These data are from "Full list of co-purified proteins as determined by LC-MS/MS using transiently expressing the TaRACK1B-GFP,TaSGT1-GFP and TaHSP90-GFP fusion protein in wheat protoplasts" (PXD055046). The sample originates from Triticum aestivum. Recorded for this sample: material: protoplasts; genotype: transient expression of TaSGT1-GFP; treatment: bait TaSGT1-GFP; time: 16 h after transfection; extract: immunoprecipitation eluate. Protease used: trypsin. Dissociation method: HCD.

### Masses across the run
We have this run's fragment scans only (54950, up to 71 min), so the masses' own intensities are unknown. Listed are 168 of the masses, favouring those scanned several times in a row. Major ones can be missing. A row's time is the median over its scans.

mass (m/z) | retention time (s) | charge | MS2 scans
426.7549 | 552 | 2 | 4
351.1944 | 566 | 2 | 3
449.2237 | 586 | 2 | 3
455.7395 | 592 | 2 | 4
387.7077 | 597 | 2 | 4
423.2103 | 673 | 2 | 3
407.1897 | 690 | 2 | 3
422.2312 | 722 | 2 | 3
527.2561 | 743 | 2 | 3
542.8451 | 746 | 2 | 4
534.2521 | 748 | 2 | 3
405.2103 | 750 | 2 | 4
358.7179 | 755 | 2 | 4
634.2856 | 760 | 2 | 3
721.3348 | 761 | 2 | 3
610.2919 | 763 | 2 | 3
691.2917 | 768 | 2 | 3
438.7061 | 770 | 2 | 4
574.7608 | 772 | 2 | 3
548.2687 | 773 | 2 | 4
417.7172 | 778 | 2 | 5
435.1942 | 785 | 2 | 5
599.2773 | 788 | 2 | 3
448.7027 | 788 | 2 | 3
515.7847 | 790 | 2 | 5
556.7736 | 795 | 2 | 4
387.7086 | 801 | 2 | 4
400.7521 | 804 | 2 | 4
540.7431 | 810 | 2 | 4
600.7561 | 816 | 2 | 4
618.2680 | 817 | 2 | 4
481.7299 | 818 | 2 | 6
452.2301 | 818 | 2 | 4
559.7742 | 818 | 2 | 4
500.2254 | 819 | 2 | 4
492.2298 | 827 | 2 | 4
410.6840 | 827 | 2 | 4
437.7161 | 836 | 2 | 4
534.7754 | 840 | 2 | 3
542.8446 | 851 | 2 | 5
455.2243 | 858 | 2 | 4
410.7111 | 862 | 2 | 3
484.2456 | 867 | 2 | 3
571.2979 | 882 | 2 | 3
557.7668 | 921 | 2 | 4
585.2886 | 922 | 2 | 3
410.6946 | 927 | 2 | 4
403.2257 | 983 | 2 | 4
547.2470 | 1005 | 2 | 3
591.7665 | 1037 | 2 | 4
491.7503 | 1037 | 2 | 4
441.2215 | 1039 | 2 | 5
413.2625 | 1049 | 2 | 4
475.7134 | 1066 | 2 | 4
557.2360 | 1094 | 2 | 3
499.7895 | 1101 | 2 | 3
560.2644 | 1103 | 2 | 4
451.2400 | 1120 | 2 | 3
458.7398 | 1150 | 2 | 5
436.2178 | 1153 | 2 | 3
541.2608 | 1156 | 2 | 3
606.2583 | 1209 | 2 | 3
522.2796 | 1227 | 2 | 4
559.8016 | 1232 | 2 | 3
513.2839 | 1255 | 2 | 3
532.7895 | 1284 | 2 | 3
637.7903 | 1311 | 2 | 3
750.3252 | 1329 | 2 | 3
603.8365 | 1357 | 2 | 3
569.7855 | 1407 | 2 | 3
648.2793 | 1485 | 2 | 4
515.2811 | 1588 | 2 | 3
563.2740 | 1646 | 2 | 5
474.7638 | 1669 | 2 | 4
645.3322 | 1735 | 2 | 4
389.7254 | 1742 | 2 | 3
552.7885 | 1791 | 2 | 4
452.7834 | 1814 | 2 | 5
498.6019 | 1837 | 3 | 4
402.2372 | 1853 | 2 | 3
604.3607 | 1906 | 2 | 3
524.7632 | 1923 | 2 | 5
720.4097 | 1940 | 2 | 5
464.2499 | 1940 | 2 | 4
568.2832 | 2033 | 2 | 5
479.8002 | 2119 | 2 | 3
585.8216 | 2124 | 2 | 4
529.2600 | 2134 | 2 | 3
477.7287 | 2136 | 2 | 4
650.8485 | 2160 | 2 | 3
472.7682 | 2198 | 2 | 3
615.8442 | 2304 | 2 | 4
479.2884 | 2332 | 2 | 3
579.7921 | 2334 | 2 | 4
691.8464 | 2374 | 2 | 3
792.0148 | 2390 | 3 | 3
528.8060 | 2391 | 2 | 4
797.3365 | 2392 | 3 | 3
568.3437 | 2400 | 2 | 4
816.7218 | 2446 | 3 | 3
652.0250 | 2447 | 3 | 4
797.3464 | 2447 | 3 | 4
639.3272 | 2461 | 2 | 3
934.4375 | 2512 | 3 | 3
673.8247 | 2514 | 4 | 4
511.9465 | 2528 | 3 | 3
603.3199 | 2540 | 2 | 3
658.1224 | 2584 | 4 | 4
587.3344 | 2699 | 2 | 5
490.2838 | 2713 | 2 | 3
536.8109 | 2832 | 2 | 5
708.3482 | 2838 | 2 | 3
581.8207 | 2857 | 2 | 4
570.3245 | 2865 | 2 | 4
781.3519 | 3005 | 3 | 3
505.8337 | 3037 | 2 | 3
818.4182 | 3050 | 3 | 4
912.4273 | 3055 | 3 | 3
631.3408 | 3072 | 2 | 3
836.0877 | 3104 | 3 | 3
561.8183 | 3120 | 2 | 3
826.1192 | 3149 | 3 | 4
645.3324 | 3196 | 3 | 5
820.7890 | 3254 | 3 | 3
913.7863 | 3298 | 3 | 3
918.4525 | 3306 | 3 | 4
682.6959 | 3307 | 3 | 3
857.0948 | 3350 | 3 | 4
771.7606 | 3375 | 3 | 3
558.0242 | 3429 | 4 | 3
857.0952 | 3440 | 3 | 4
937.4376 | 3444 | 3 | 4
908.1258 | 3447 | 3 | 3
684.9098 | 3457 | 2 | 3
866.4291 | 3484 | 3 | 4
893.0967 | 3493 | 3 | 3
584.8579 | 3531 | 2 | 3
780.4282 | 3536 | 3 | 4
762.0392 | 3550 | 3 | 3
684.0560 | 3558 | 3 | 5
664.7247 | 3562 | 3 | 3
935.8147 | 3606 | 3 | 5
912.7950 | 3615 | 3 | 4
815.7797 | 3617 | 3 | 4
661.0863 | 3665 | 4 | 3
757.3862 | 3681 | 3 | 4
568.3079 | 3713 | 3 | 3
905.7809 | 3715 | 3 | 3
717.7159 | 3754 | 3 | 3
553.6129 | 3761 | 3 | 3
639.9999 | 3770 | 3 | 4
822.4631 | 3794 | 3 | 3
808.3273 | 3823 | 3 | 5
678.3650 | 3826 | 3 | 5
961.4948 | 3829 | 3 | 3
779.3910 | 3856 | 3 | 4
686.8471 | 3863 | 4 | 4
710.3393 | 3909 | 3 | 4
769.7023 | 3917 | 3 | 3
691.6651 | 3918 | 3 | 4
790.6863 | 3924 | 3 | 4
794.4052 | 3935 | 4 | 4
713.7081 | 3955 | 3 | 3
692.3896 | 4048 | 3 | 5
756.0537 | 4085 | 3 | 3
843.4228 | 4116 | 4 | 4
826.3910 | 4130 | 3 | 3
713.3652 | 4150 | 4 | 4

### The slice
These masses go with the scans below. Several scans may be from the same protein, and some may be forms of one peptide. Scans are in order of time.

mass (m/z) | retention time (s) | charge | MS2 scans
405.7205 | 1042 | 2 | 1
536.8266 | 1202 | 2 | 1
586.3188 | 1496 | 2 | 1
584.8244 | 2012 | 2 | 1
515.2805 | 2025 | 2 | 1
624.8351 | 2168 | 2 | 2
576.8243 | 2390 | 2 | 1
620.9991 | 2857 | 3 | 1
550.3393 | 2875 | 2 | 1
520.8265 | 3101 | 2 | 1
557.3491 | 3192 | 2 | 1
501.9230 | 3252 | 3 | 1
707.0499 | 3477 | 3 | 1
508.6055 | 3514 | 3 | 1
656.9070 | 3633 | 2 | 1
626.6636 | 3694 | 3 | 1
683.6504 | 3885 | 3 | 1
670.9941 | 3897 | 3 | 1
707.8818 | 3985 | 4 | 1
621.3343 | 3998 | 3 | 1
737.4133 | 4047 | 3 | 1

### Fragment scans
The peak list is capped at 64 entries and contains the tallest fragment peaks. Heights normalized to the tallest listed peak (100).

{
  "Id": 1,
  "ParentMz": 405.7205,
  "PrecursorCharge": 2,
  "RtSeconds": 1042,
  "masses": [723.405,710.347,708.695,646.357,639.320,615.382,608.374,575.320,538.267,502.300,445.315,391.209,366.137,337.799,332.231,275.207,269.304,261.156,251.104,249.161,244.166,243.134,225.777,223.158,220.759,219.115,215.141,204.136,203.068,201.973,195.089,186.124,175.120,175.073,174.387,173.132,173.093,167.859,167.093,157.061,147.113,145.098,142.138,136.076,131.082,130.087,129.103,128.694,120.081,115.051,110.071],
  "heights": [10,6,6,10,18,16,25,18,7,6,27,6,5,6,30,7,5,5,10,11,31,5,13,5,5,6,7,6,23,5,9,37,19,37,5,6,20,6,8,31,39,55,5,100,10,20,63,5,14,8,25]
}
Peak assignments: y1-H2O = 129.103 | y1-NH3 = 130.087 | imm(Y) = 136.076 | y1 = 147.113 | a2 = 175.073 | b2 = 203.068 | y4^2 = 223.158 | y2 = 275.207 | y3 = 332.231 | b3 = 366.137 | y4 = 445.315 | y5 = 608.374 | y6 = 723.405
Candidate: SDYIGKK
Chance of being right: 99%

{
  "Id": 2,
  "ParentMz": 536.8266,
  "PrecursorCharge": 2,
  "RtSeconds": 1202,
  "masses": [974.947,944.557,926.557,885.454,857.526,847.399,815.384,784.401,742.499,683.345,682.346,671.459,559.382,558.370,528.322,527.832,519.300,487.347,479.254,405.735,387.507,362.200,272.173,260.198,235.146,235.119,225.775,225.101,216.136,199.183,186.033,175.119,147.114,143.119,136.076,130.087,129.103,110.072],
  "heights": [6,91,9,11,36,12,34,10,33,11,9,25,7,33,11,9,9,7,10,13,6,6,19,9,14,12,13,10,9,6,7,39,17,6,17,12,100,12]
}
Peak assignments: y1 = 175.119 | b2 = 216.136 | precursor-H2O^2 = 527.832 | precursor-NH3^2 = 528.322 | y5 = 558.370 | y6 = 671.459 | y7 = 742.499 | y8 = 857.526 | y9-H2O = 926.557 | y9 = 944.557
Candidate: KSDALAALKR
Chance of being right: 98%

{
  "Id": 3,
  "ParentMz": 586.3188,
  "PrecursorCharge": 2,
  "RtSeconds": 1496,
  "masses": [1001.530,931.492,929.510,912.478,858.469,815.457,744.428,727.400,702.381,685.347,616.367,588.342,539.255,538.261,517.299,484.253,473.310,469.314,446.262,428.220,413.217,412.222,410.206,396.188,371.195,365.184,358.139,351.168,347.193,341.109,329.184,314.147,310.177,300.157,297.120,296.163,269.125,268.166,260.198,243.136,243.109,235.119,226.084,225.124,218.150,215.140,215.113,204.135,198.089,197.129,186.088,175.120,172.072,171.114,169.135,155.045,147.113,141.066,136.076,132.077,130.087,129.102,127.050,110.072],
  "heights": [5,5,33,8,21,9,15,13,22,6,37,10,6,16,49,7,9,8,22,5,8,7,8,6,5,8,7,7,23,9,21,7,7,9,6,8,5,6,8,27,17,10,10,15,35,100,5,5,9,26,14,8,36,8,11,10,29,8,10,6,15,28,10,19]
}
Peak assignments: y1-H2O = 129.102 | y1-NH3 = 130.087 | y1 = 147.113 | internal-VA = 171.114 | internal-AN = 186.088 | internal-NQ-CO = 215.113 | a2 = 215.140 | y2 = 218.150 | b2-H2O = 225.124 | internal-NQ = 243.109 | b2 = 243.136 | b3-H2O = 296.163 | internal-AVE = 300.157 | internal-ANQ = 314.147 | y3-H2O = 329.184 | y3 = 347.193 | internal-AVEA = 371.195 | b4-H2O = 410.206 | internal-ANQV = 413.217 | b4 = 428.220 | y4 = 446.262 | y5 = 517.299 | b5-H2O = 538.261 | y6 = 616.367 | y7-NH3 = 727.400 | y7 = 744.428 | y8 = 858.469 | y9-NH3 = 912.478 | y9 = 929.510
Candidate: ELANQVAVEAK
Chance of being right: 99%

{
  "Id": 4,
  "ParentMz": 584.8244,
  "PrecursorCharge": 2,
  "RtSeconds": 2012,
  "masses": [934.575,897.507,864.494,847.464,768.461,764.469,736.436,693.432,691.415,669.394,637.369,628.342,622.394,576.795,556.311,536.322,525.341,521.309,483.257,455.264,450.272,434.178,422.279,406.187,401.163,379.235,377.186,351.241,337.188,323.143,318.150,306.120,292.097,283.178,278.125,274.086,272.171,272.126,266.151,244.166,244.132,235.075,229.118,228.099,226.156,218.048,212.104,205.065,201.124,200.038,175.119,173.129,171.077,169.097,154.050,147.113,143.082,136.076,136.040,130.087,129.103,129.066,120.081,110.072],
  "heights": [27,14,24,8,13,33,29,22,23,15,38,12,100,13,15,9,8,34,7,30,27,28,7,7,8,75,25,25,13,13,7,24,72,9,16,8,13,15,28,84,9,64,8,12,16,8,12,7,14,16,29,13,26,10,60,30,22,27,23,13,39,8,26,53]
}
Peak assignments: y1-H2O = 129.103 | y1-NH3 = 130.087 | y1 = 147.113 | b2-CH4SO = 171.077 | y2-H2O = 226.156 | b3-CH4SO = 228.099 | b2 = 235.075 | y2 = 244.166 | internal-APP = 266.151 | b3-H2O = 274.086 | b3 = 292.097 | internal-M[+15.9949]GL = 318.150 | internal-AAPP = 337.188 | internal-PPAI = 379.235 | b6-CH4SO = 483.257 | y5 = 525.341 | y6 = 622.394 | y7 = 693.432 | y8 = 764.469 | y10 = 934.575
Candidate: SM[+15.9949]GLAAPPAIPK
Chance of being right: 99%

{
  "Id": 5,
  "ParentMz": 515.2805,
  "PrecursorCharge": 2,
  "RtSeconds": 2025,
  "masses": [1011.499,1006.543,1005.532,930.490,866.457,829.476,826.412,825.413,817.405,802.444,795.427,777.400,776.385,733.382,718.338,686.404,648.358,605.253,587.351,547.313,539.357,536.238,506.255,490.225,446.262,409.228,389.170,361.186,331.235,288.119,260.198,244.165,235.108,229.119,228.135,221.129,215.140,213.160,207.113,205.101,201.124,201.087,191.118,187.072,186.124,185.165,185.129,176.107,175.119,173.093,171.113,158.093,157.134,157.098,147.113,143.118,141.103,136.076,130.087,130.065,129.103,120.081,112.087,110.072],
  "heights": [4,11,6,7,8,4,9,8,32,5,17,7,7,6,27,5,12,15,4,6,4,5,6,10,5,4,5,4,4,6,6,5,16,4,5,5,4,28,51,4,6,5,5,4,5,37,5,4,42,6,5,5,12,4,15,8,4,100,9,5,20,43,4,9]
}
Peak assignments: imm(R-NH3) = 112.087 | y1-NH3 = 158.093 | y1 = 175.119 | a2 = 185.165 | b2 = 213.160 | y3 = 361.186 | y4 = 490.225 | y5 = 605.253 | y6 = 718.338 | y7 = 817.405 | y8 = 930.490
Candidate: VLVLDEADR
Chance of being right: 99%

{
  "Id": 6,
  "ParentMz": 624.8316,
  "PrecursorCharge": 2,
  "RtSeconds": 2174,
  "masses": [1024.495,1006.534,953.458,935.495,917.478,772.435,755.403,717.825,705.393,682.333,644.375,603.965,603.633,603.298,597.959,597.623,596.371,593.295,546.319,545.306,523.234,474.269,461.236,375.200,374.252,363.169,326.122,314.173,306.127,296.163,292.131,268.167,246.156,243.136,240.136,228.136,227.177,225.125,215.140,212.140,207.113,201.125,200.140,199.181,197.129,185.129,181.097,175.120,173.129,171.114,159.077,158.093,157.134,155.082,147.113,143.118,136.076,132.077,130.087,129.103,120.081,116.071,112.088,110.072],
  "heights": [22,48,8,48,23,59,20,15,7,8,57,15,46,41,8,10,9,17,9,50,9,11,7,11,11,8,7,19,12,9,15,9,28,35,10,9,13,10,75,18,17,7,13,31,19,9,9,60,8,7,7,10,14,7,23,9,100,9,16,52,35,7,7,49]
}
Peak assignments: imm(R-NH3) = 112.088 | imm(Y) = 136.076 | internal-VA-CO = 143.118 | internal-LA-CO = 157.134 | y1-NH3 = 158.093 | internal-VA = 171.114 | y1 = 175.120 | internal-LA = 185.129 | internal-QV-CO = 200.140 | a2 = 215.140 | b2-H2O = 225.125 | internal-QV = 228.136 | b2 = 243.136 | y2 = 246.156 | internal-YQ = 292.131 | b3-H2O = 296.163 | b3 = 314.173 | internal-AYQ = 363.169 | y3 = 375.200 | y4 = 474.269 | y5 = 545.306 | y6 = 644.375 | y7-NH3 = 755.403 | y7 = 772.435 | y8 = 935.495 | y9 = 1006.534
Candidate: ELAYQVAVEAR
Chance of being right: 99%

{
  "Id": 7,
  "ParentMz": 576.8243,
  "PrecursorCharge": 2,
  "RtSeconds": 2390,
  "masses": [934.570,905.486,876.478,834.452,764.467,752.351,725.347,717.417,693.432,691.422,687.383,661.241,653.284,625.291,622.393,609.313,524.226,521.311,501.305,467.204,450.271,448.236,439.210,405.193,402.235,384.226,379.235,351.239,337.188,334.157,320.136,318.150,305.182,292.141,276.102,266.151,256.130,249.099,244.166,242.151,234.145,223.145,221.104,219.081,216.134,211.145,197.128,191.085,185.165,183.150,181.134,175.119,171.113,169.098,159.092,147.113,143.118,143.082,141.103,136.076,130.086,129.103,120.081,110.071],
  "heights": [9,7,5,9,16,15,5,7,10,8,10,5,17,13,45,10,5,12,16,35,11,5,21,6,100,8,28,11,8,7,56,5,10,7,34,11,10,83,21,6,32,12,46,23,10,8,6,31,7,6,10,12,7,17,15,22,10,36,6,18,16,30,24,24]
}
Compared with scan 4, the neutral mass is about 16.00 Da lighter. Shared peaks include scan 4's y1, y2, y6, y7, y8 and y10. Moved by the same mass: that scan's b2 to 219.081, b3 to 276.102.
Peak assignments: y1-H2O = 129.103 | y1-NH3 = 130.086 | y1 = 147.113 | a2 = 191.085 | b2 = 219.081 | y2 = 244.166 | b3 = 276.102 | y6 = 622.393 | y7 = 693.432 | y8 = 764.467 | y10 = 934.570
Candidate: SMGLAAPPAIPK
Chance of being right: 99%

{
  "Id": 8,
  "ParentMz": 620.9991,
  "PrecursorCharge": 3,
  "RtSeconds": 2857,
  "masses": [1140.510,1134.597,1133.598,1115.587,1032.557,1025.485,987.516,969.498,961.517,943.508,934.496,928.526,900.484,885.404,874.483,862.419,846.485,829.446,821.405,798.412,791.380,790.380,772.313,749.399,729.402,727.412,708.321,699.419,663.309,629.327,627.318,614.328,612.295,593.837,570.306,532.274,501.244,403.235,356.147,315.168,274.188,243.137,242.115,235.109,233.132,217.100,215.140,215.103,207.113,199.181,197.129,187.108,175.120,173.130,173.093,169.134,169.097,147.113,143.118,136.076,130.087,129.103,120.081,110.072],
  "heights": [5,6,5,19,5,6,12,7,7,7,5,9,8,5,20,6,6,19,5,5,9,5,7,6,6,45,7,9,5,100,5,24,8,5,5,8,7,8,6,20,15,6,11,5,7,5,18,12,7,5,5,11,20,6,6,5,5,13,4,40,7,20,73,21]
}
Peak assignments: imm(F) = 120.081 | internal-VP-CO = 169.134 | internal-AT = 173.093 | y1 = 175.120 | internal-VP = 197.129 | internal-FS-CO = 207.113 | internal-TL = 215.140 | internal-FS-H2O = 217.100 | internal-FS = 235.109 | y2 = 274.188 | y5^2 = 315.168 | internal-PEE = 356.147 | y3 = 403.235 | b4 = 501.244 | y4 = 532.274 | y5-NH3 = 612.295 | b5 = 614.328 | y5 = 629.327 | a6 = 699.419 | b6 = 727.412 | y7 = 829.446 | a7 = 846.485 | b7 = 874.483 | y8 = 900.484 | b8-H2O = 943.508 | b8 = 961.517 | y9-H2O = 969.498 | y9 = 987.516 | b9 = 1032.557 | b10-H2O = 1115.587 | b10 = 1133.598 | y10 = 1134.597
Candidate: DRQTLLFSATVPEEVR
Chance of being right: 99%

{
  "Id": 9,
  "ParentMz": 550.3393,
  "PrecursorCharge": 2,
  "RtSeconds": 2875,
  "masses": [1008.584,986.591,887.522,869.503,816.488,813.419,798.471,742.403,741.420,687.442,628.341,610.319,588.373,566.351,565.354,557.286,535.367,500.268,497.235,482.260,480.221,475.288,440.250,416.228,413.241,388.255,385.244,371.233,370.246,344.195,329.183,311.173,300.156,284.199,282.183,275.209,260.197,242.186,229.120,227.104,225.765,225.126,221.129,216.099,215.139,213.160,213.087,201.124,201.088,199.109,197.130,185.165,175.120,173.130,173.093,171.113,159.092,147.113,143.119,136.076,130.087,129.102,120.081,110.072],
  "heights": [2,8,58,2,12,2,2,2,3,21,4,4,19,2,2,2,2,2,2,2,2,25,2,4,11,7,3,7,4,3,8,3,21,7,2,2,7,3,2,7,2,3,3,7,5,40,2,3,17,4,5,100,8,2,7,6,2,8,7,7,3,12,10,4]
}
Peak assignments: y1-H2O = 129.102 | y1-NH3 = 130.087 | internal-VA-CO = 143.119 | y1 = 147.113 | internal-VA = 171.113 | internal-AE-CO = 173.093 | internal-LS-CO = 173.130 | a2 = 185.165 | internal-AE = 201.088 | internal-LS = 201.124 | b2 = 213.160 | internal-SQ = 216.099 | internal-EV = 229.120 | y2-H2O = 242.186 | y2 = 260.197 | b3 = 284.199 | internal-VAE = 300.156 | internal-LSQ-H2O = 311.173 | internal-LSQ = 329.183 | y3-H2O = 370.246 | y3-NH3 = 371.233 | a4 = 385.244 | y3 = 388.255 | b4 = 413.241 | y4 = 475.288 | y5 = 588.373 | y6 = 687.442 | y7-H2O = 798.471 | y7 = 816.488 | y8 = 887.522 | y9 = 986.591
Candidate: LVAEVLSQLK
Chance of being right: 99%

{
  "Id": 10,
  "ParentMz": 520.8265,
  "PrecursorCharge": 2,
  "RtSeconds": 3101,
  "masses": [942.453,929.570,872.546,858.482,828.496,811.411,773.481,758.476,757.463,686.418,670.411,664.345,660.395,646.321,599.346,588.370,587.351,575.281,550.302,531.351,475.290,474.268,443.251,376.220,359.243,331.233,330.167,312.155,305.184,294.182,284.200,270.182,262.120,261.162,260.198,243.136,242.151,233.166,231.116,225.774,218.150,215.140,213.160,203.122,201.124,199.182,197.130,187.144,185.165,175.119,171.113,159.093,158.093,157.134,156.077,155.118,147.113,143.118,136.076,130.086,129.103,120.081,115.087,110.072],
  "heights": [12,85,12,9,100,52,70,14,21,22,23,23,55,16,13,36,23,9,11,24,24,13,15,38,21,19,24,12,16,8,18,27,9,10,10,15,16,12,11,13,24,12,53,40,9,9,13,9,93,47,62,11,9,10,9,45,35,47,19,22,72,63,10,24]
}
Peak assignments: y1-NH3 = 158.093 | y1 = 175.119 | a2 = 185.165 | b2 = 213.160 | internal-VAA = 242.151 | b3 = 284.200 | y5^2 = 294.182 | y3 = 359.243 | y4 = 474.268 | y5 = 587.351 | y6 = 686.418 | y7 = 757.463 | y8 = 828.496
Candidate: LVAAVLDALR
Chance of being right: 98%
Probably co-isolated: VMFNFLDR, 2+, precursor 521.26. Ions: b2 = 231.116 | y4 = 550.302 | y5 = 664.345 | y6 = 811.411 | y7 = 942.453

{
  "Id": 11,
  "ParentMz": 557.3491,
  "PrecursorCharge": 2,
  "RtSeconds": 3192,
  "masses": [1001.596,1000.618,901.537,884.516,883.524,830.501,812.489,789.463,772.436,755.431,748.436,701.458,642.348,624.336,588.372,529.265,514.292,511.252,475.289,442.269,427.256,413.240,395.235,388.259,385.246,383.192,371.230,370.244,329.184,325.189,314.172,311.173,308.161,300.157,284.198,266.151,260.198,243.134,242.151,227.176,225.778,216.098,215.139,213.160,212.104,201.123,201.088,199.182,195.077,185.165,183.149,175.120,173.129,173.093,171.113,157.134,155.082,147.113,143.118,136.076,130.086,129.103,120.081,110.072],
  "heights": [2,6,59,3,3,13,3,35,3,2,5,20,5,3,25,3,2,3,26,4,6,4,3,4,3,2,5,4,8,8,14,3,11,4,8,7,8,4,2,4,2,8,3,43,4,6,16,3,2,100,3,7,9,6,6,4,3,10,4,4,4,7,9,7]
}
Peak assignments: y1-H2O = 129.103 | y1-NH3 = 130.086 | internal-VA-CO = 143.118 | y1 = 147.113 | internal-VA = 171.113 | internal-AE-CO = 173.093 | internal-LS-CO = 173.129 | a2 = 185.165 | internal-IL-CO = 199.182 | internal-AE = 201.088 | internal-LS = 201.123 | b2 = 213.160 | internal-EI-CO = 215.139 | internal-SQ = 216.098 | internal-IL = 227.176 | internal-QL = 242.151 | internal-EI = 243.134 | y2 = 260.198 | b3 = 284.198 | internal-VAE = 300.157 | internal-LSQ-H2O = 311.173 | internal-AEI = 314.172 | internal-LSQ = 329.184 | y3-H2O = 370.244 | y3-NH3 = 371.230 | a4 = 385.246 | y3 = 388.259 | b4 = 413.240 | internal-AEIL = 427.256 | y8-H2O^2 = 442.269 | y4 = 475.289 | y5 = 588.372 | y6 = 701.458 | y7-H2O = 812.489 | y7 = 830.501 | y8-H2O = 883.524 | y8-NH3 = 884.516 | y8 = 901.537
Candidate: LVAEILSQLK
Chance of being right: 99%

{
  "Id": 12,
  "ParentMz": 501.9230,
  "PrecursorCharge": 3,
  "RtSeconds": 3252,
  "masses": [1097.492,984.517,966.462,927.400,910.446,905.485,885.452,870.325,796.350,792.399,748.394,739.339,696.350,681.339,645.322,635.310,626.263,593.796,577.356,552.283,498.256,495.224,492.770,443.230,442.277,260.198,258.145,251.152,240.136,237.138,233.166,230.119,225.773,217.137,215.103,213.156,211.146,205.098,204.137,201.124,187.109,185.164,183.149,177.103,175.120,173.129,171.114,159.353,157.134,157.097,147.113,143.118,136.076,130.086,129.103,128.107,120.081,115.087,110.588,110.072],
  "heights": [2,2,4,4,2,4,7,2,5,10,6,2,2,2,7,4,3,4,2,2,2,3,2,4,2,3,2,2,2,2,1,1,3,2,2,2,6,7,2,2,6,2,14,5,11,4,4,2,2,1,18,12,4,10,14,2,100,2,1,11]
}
Peak assignments: imm(H) = 110.072 | imm(F) = 120.081 | y1-H2O = 129.103 | y1-NH3 = 130.086 | internal-GL-CO = 143.118 | y1 = 147.113 | internal-GL = 171.114 | internal-LS-CO = 173.129 | a2 = 177.103 | internal-DV-CO = 187.109 | internal-LS = 201.124 | b2 = 205.098 | internal-DV = 215.103 | internal-VH = 237.138 | internal-GLS-H2O = 240.136 | internal-HL = 251.152 | internal-GLS = 258.145 | y2 = 260.198 | y7^2 = 443.230 | y8^2 = 492.770 | internal-HLED = 495.224 | y10^2 = 593.796 | y5 = 635.310 | y6 = 748.394 | y7 = 885.452 | y8 = 984.517
Candidate: FGLSDVHLEDMIK
Chance of being right: 98%

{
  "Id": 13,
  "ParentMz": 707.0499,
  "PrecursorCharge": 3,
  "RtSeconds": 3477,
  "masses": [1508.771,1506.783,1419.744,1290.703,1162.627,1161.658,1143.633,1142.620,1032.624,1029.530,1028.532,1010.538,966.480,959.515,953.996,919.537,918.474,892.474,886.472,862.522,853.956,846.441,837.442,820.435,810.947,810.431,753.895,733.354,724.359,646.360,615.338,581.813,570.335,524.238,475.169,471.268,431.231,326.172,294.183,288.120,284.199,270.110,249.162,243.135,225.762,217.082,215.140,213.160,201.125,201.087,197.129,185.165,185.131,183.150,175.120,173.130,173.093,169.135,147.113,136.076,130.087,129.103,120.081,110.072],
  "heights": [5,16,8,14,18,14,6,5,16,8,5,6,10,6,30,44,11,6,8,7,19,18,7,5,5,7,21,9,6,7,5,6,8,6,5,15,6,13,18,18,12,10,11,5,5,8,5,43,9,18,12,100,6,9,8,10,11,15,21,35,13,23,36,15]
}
Peak assignments: imm(F) = 120.081 | y1-H2O = 129.103 | y1-NH3 = 130.087 | y1 = 147.113 | internal-AE-CO = 173.093 | internal-SL-CO = 173.130 | a2 = 185.165 | internal-AE = 201.087 | internal-SL = 201.125 | b2 = 213.160 | internal-EI-CO = 215.140 | internal-ES = 217.082 | internal-EI = 243.135 | internal-AES-H2O = 270.110 | b3 = 284.199 | internal-AES = 288.120 | y2 = 294.183 | internal-SEEE = 475.169 | y13^2 = 753.895 | y14^2 = 810.431 | y15^2 = 853.956 | y7 = 862.522 | y16^2 = 918.474 | y8 = 919.537 | y17^2 = 953.996 | y18^2 = 1010.538 | y9 = 1032.624 | y10 = 1161.658 | y11 = 1290.703 | y12 = 1419.744 | y13 = 1506.783
Candidate: VIAESLSEEEIGGLRELFK
Chance of being right: 99%

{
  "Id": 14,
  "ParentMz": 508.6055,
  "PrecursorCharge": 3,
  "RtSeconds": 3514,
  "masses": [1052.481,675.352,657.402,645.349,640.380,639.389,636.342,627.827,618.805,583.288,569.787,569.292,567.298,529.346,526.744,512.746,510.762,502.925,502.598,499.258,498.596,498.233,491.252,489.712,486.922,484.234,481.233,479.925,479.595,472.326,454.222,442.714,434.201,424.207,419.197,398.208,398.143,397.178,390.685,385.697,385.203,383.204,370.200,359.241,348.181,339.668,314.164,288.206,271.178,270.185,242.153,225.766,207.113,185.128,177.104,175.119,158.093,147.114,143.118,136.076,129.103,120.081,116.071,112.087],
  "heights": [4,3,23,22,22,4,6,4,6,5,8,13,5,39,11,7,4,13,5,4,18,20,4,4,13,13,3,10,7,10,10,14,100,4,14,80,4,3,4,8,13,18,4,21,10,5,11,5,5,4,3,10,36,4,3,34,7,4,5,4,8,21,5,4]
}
Peak assignments: imm(R-NH3) = 112.087 | imm(F) = 120.081 | y1-NH3 = 158.093 | y1 = 175.119 | a2 = 207.113 | y2-NH3 = 271.178 | y2 = 288.206 | y3 = 359.241 | y7-NH3^2 = 397.178 | y8^2 = 454.222 | y4 = 472.326 | y13^3 = 479.595 | y13^3 M+1 = 479.925 | precursor-H2O^3 = 502.598 | precursor-NH3^3 = 502.925 | y9^2 = 510.762 | y5 = 529.346 | y10^2 = 567.298 | y12-H2O^2 = 636.342 | y6-NH3 = 640.380 | y12^2 = 645.349 | y6 = 657.402 | b10 = 1052.481
Candidate: SFGVLIPDQGIALR + a potassium ion in place of a proton (+37.956 Da) (site open)
Chance of being right: 90%

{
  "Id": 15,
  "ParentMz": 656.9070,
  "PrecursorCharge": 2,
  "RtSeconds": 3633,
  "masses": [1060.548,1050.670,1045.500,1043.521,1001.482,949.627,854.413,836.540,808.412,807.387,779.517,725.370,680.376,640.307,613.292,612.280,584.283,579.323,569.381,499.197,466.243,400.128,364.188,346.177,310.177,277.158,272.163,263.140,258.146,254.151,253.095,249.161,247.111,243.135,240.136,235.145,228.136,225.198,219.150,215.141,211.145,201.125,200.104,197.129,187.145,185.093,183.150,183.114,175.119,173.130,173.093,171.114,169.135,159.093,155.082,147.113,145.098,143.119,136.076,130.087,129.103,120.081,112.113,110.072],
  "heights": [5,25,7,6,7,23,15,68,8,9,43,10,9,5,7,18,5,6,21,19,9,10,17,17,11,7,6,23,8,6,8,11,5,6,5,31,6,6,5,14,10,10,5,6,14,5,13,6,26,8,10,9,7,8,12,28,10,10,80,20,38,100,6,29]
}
Peak assignments: imm(Y) = 136.076 | y1 = 175.119 | a2 = 235.145 | internal-TLG-H2O = 254.151 | b2 = 263.140 | internal-TLG = 272.163 | b3-H2O = 346.177 | b3 = 364.188 | y5 = 569.381 | y7 = 779.517 | y8 = 836.540 | y9 = 949.627 | y10 = 1050.670
Candidate: VYTLGPLPLLAR
Chance of being right: 90%
Probably co-isolated: DHM[+15.9949]VLLEFVTAAGITHGM[+15.9949]DELYK, 4+, precursor 656.32. Ions: y1 = 147.113 | b2 = 253.095 | y2 = 310.177 | b3 = 400.128 | b4 = 499.197 | b5 = 612.280 | b6 = 725.370 | b7 = 854.413 | b8 = 1001.482

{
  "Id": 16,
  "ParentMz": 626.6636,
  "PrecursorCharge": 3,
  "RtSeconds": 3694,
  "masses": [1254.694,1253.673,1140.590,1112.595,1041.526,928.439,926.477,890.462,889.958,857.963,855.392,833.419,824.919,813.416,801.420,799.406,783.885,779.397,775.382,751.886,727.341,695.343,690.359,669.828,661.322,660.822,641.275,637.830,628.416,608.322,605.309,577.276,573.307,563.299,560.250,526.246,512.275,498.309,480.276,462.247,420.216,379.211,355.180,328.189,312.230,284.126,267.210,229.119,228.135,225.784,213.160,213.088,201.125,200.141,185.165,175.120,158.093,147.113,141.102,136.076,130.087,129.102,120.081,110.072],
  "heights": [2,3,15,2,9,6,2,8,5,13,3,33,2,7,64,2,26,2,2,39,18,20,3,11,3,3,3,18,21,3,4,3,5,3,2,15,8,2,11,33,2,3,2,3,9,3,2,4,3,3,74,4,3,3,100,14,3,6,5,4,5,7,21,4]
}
Peak assignments: imm(F) = 120.081 | y1-NH3 = 158.093 | y1 = 175.120 | a2 = 185.165 | internal-LD-CO = 201.125 | b2 = 213.160 | internal-LD = 229.119 | b3 = 312.230 | internal-VLD = 328.189 | y3 = 379.211 | y4-CH4SO = 462.247 | y8-CH4SO^2 = 480.276 | internal-DRLL = 498.309 | y8^2 = 512.275 | y4 = 526.246 | y10-CH4SO^2 = 573.307 | y5-CH4SO = 577.276 | y10^2 = 605.309 | y11-CH4SO^2 = 637.830 | y5 = 641.275 | y11-H2O^2 = 660.822 | y11-NH3^2 = 661.322 | y11^2 = 669.828 | y6-CH4SO = 690.359 | y12-CH4SO^2 = 695.343 | y12^2 = 727.341 | y13-CH4SO^2 = 751.886 | y13^2 = 783.885 | y14-CH4SO^2 = 801.420 | y14^2 = 833.419 | y15-CH4SO^2 = 857.963 | y15^2 = 889.958 | y15^2 M+1 = 890.462
Candidate: VLVLDEADRLLDM[+15.9949]GFR
Chance of being right: 99%

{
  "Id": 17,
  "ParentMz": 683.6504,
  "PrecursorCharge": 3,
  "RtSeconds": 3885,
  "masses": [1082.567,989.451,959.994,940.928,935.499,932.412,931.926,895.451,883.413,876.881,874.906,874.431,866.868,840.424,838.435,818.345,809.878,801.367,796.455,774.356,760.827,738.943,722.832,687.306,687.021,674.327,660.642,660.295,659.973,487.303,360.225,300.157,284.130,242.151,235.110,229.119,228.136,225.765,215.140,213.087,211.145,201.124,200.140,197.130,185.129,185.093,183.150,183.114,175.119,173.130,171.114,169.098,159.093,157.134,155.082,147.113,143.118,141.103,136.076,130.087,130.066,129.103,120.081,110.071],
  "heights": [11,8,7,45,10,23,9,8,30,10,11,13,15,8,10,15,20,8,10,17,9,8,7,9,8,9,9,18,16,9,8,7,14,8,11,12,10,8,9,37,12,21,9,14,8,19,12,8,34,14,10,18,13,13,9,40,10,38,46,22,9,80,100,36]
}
Peak assignments: imm(F) = 120.081 | y1-H2O = 129.103 | y1-NH3 = 130.087 | a2 = 141.103 | y1 = 147.113 | b2 = 169.098 | b3 = 284.130 | internal-EAV = 300.157 | y3 = 360.225 | y17^3 = 659.973 | y11^2 = 674.327 | y13^2 = 774.356 | y14-NH3^2 = 801.367 | y14^2 = 809.878 | y15-NH3^2 = 874.906 | y15^2 = 883.413 | y16-H2O^2 = 931.926 | y16-NH3^2 = 932.412 | y16^2 = 940.928 | y17^2 = 989.451
Candidate: APDFAAEAVFDQEFINVK + a potassium ion in place of a proton (+37.956 Da) (site open)
Chance of being right: 40%

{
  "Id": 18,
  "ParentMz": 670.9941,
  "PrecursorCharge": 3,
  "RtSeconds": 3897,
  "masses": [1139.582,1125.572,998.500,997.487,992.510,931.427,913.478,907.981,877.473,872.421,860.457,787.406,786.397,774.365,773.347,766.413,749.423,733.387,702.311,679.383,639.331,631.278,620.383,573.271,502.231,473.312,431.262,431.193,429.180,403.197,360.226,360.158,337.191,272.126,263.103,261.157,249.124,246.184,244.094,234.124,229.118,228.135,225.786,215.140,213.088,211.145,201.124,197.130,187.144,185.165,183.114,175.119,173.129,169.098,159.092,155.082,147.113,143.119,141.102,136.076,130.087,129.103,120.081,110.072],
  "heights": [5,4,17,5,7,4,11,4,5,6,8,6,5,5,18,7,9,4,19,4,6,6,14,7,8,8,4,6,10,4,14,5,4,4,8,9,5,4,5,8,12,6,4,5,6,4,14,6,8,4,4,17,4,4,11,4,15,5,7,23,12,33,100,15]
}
Peak assignments: imm(F) = 120.081 | y1-H2O = 129.103 | y1-NH3 = 130.087 | a2 = 141.102 | y1 = 147.113 | b2 = 169.098 | internal-PD = 213.088 | internal-IN = 228.135 | internal-DQ = 244.094 | y2 = 246.184 | internal-DF = 263.103 | internal-AAE = 272.126 | internal-PDF = 360.158 | y3 = 360.226 | a4 = 403.197 | b4 = 431.193 | y4 = 473.312 | b5 = 502.231 | b6 = 573.271 | y5 = 620.383 | internal-PDFAAE = 631.278 | b7 = 702.311 | y6 = 749.423 | b8 = 773.347 | y7-NH3 = 860.457 | b9 = 872.421 | y7 = 877.473 | y8 = 992.510 | y9 = 1139.582
Candidate: APDFAAEAVFDQEFINVK
Chance of being right: 99%

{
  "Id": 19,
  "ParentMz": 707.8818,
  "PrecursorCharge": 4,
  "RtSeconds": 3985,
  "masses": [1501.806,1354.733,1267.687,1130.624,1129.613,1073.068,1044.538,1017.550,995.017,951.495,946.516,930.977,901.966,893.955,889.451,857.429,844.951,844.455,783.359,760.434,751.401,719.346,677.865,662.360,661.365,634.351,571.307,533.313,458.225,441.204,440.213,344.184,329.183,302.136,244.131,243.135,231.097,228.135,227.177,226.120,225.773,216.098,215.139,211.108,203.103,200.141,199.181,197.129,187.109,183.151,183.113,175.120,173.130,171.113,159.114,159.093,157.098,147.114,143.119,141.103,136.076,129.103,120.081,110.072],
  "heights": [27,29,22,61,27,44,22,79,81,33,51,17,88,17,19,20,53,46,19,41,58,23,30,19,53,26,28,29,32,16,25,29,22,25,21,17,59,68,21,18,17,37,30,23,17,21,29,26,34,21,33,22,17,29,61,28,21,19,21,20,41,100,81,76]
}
Peak assignments: imm(H) = 110.072 | imm(F) = 120.081 | y1-H2O = 129.103 | internal-LG-CO = 143.119 | y1 = 147.114 | internal-GV = 157.098 | imm(W) = 159.093 | internal-VS-CO = 159.114 | internal-LG = 171.113 | internal-VS = 187.109 | internal-IL-CO = 199.181 | a2 = 200.141 | internal-TE-CO = 203.103 | b2-NH3 = 211.108 | internal-EI-CO = 215.139 | internal-NT = 216.098 | internal-GVS-H2O = 226.120 | internal-IL = 227.177 | b2 = 228.135 | internal-TE = 231.097 | internal-EI = 243.135 | internal-GVS = 244.131 | internal-SVD = 302.136 | b3 = 329.183 | internal-TEI = 344.184 | b4-H2O = 440.213 | b4-NH3 = 441.204 | b4 = 458.225 | y4 = 533.313 | b5 = 571.307 | y10^2 = 634.351 | y5 = 661.365 | y11^2 = 677.865 | y12^2 = 751.401 | y6 = 760.434 | y14^2 = 844.455 | y14^2 M+1 = 844.951 | y15^2 = 901.966 | y7 = 946.516 | y16^2 = 951.495 | y17^2 = 995.017 | y8 = 1017.550 | y18^2 = 1044.538 | y19^2 = 1073.068 | y20^2 = 1129.613 | y9 = 1130.624 | y10 = 1267.687 | y11 = 1354.733 | y12 = 1501.806
Candidate: INTEILGVSVDSVFSHLAWVQTERK
Chance of being right: 50%
Other candidates: LNTEILGVSVDSVFSHLAWVQTERK, probability 50%
The I/L forms fit the peaks equally well.

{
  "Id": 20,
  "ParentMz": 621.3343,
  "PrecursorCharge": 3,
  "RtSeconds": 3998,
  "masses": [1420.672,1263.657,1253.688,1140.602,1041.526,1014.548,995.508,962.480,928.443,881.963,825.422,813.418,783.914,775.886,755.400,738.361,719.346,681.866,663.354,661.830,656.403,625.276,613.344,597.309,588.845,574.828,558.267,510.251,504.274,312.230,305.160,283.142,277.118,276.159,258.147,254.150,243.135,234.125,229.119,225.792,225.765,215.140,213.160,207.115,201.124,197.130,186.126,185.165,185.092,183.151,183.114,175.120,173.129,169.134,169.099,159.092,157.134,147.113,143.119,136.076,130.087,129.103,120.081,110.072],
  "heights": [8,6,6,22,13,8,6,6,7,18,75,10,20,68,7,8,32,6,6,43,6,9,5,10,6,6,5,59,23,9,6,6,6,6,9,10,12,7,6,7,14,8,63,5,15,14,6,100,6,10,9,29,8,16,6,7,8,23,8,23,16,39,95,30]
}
Compared with scan 16, the neutral mass is about 15.99 Da lighter. Recurring here: that scan's b2, b3 and y1. Shifted by that mass, divided by the ion's charge: that scan's y4 to 510.251, y5 to 625.276, y8^2 to 504.274, y10^2 to 597.309, y11^2 to 661.830.
Peak assignments: imm(F) = 120.081 | y1 = 175.120 | a2 = 185.165 | internal-LD-CO = 201.124 | b2 = 213.160 | internal-LD = 229.119 | y2-NH3 = 305.160 | b3 = 312.230 | y8^2 = 504.274 | y4 = 510.251 | y10^2 = 597.309 | y5 = 625.276 | y11^2 = 661.830 | y12^2 = 719.346 | y6 = 738.361 | y13^2 = 775.886 | y14^2 = 825.422 | y15^2 = 881.963
Candidate: VLVLDEADRLLDMGFR
Chance of being right: 99%

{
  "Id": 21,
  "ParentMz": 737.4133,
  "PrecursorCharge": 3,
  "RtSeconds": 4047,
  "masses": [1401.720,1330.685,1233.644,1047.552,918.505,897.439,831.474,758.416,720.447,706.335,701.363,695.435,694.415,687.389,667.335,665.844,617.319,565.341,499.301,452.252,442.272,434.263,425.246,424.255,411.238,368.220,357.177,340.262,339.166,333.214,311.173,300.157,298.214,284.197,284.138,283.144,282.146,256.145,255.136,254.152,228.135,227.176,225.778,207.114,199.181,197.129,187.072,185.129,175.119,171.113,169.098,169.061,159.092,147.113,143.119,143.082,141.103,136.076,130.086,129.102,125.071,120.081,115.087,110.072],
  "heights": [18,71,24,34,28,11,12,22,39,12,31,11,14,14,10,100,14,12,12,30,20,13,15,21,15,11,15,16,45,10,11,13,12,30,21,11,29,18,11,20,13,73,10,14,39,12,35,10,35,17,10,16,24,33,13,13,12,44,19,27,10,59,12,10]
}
Peak assignments: imm(H) = 110.072 | imm(F) = 120.081 | y1-H2O = 129.102 | y1-NH3 = 130.086 | internal-AP-CO = 141.103 | internal-GL-CO = 143.119 | y1 = 147.113 | imm(W) = 159.092 | b2-H2O = 169.061 | internal-AP = 169.098 | internal-GL = 171.113 | internal-LA = 185.129 | b2 = 187.072 | internal-LL-CO = 199.181 | internal-LL = 227.176 | internal-GLG = 228.135 | internal-PW-CO = 256.145 | b3-H2O = 282.146 | internal-PW = 284.138 | internal-LGL = 284.197 | internal-LLA = 298.214 | b3 = 300.157 | y3 = 333.214 | b4-H2O = 339.166 | internal-LLL = 340.262 | b4 = 357.177 | y4 = 434.263 | b5-H2O = 452.252 | b6-H2O = 565.341 | y10^2 = 617.319 | y11^2 = 665.844 | y6 = 694.415 | y12^2 = 701.363 | y7 = 831.474 | y8 = 918.505 | y9 = 1047.552 | y11 = 1330.685 | y12 = 1401.720
Candidate: EGLGLLLLAPWESHFLTSVK
Chance of being right: 99%

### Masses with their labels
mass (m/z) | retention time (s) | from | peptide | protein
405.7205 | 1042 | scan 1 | SDYIGKK | TSA
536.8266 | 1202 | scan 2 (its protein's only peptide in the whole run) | KSDALAALKR | RRM domain-containing protein (A0A3B6LKK1) (rests on one peptide)
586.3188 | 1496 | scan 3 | ELANQVAVEAK | ATP-dependent RNA helicase (A0A9R1FYL9)
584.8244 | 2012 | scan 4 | SM[+15.9949]GLAAPPAIPK | ATP-dependent RNA helicase (A0A9R1FYL9)
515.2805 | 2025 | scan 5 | VLVLDEADR | ATP-dependent RNA helicase (A0A9R1FYL9)
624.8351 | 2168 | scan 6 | ELAYQVAVEAR | a variant or close relative of ATP-dependent RNA helicase (A0A9R1FYL9)
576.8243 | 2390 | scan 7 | SMGLAAPPAIPK | ATP-dependent RNA helicase (A0A9R1FYL9)
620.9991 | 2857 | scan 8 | DRQTLLFSATVPEEVR | ATP-dependent RNA helicase (A0A9R1FYL9)
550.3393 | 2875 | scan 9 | LVAEVLSQLK | ATP-dependent RNA helicase (A0A9R1FYL9)
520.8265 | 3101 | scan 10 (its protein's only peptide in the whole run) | LVAAVLDALR | Radical S-adenosyl methionine domain-containing protein 1, mitochondrial (A0A9R1DSM1) (rests on one peptide)
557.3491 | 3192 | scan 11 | LVAEILSQLK | a variant or close relative of ATP-dependent RNA helicase (A0A9R1FYL9)
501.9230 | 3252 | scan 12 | FGLSDVHLEDMIK | non-specific serine/threonine protein kinase (A0A9R1H312)
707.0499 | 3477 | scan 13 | VIAESLSEEEIGGLRELFK | a variant or close relative of non-specific serine/threonine protein kinase (A0A9R1H312)
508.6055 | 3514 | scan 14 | SFGVLIPDQGIALR with a potassium ion in place of a proton (+37.956 Da); the site is not settled | TSA
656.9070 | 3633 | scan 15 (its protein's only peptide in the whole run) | VYTLGPLPLLAR | Glycosyltransferase (A0A9R1ICF9) (rests on one peptide)
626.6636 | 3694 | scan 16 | VLVLDEADRLLDM[+15.9949]GFR | ATP-dependent RNA helicase (A0A9R1FYL9)
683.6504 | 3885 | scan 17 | APDFAAEAVFDQEFINVK with a potassium ion in place of a proton (+37.956 Da) (unlocalised) (only a guess) | TSA, if the peptide is right
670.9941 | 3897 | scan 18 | APDFAAEAVFDQEFINVK | TSA
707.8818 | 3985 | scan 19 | INTEILGVSVDSVFSHLAWVQTERK (I or L uncertain) | TSA
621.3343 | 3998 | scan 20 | VLVLDEADRLLDMGFR | ATP-dependent RNA helicase (A0A9R1FYL9)
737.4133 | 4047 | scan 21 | EGLGLLLLAPWESHFLTSVK | ATP-dependent RNA helicase (A0A9R1FYL9)

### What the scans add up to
- Scans 1, 14, 18 and 19: 4 peptides of 2-Cys peroxiredoxin BAS1, chloroplastic (TSA, P80602). These scans cover residues 24-41, 43-49, 81-105 and 127-140 of its 210 residues. Scan 17 may belong here too.
- Scans 3, 4, 5, 6, 7, 8, 9, 11, 16, 20 and 21: 9 peptides of ATP-dependent RNA helicase (CFC21_047467, A0A9R1FYL9) or of its close relatives.
- Scans 12 and 13: 2 peptides of non-specific serine/threonine protein kinase (CFC21_064850, A0A9R1H312) or of its close relatives.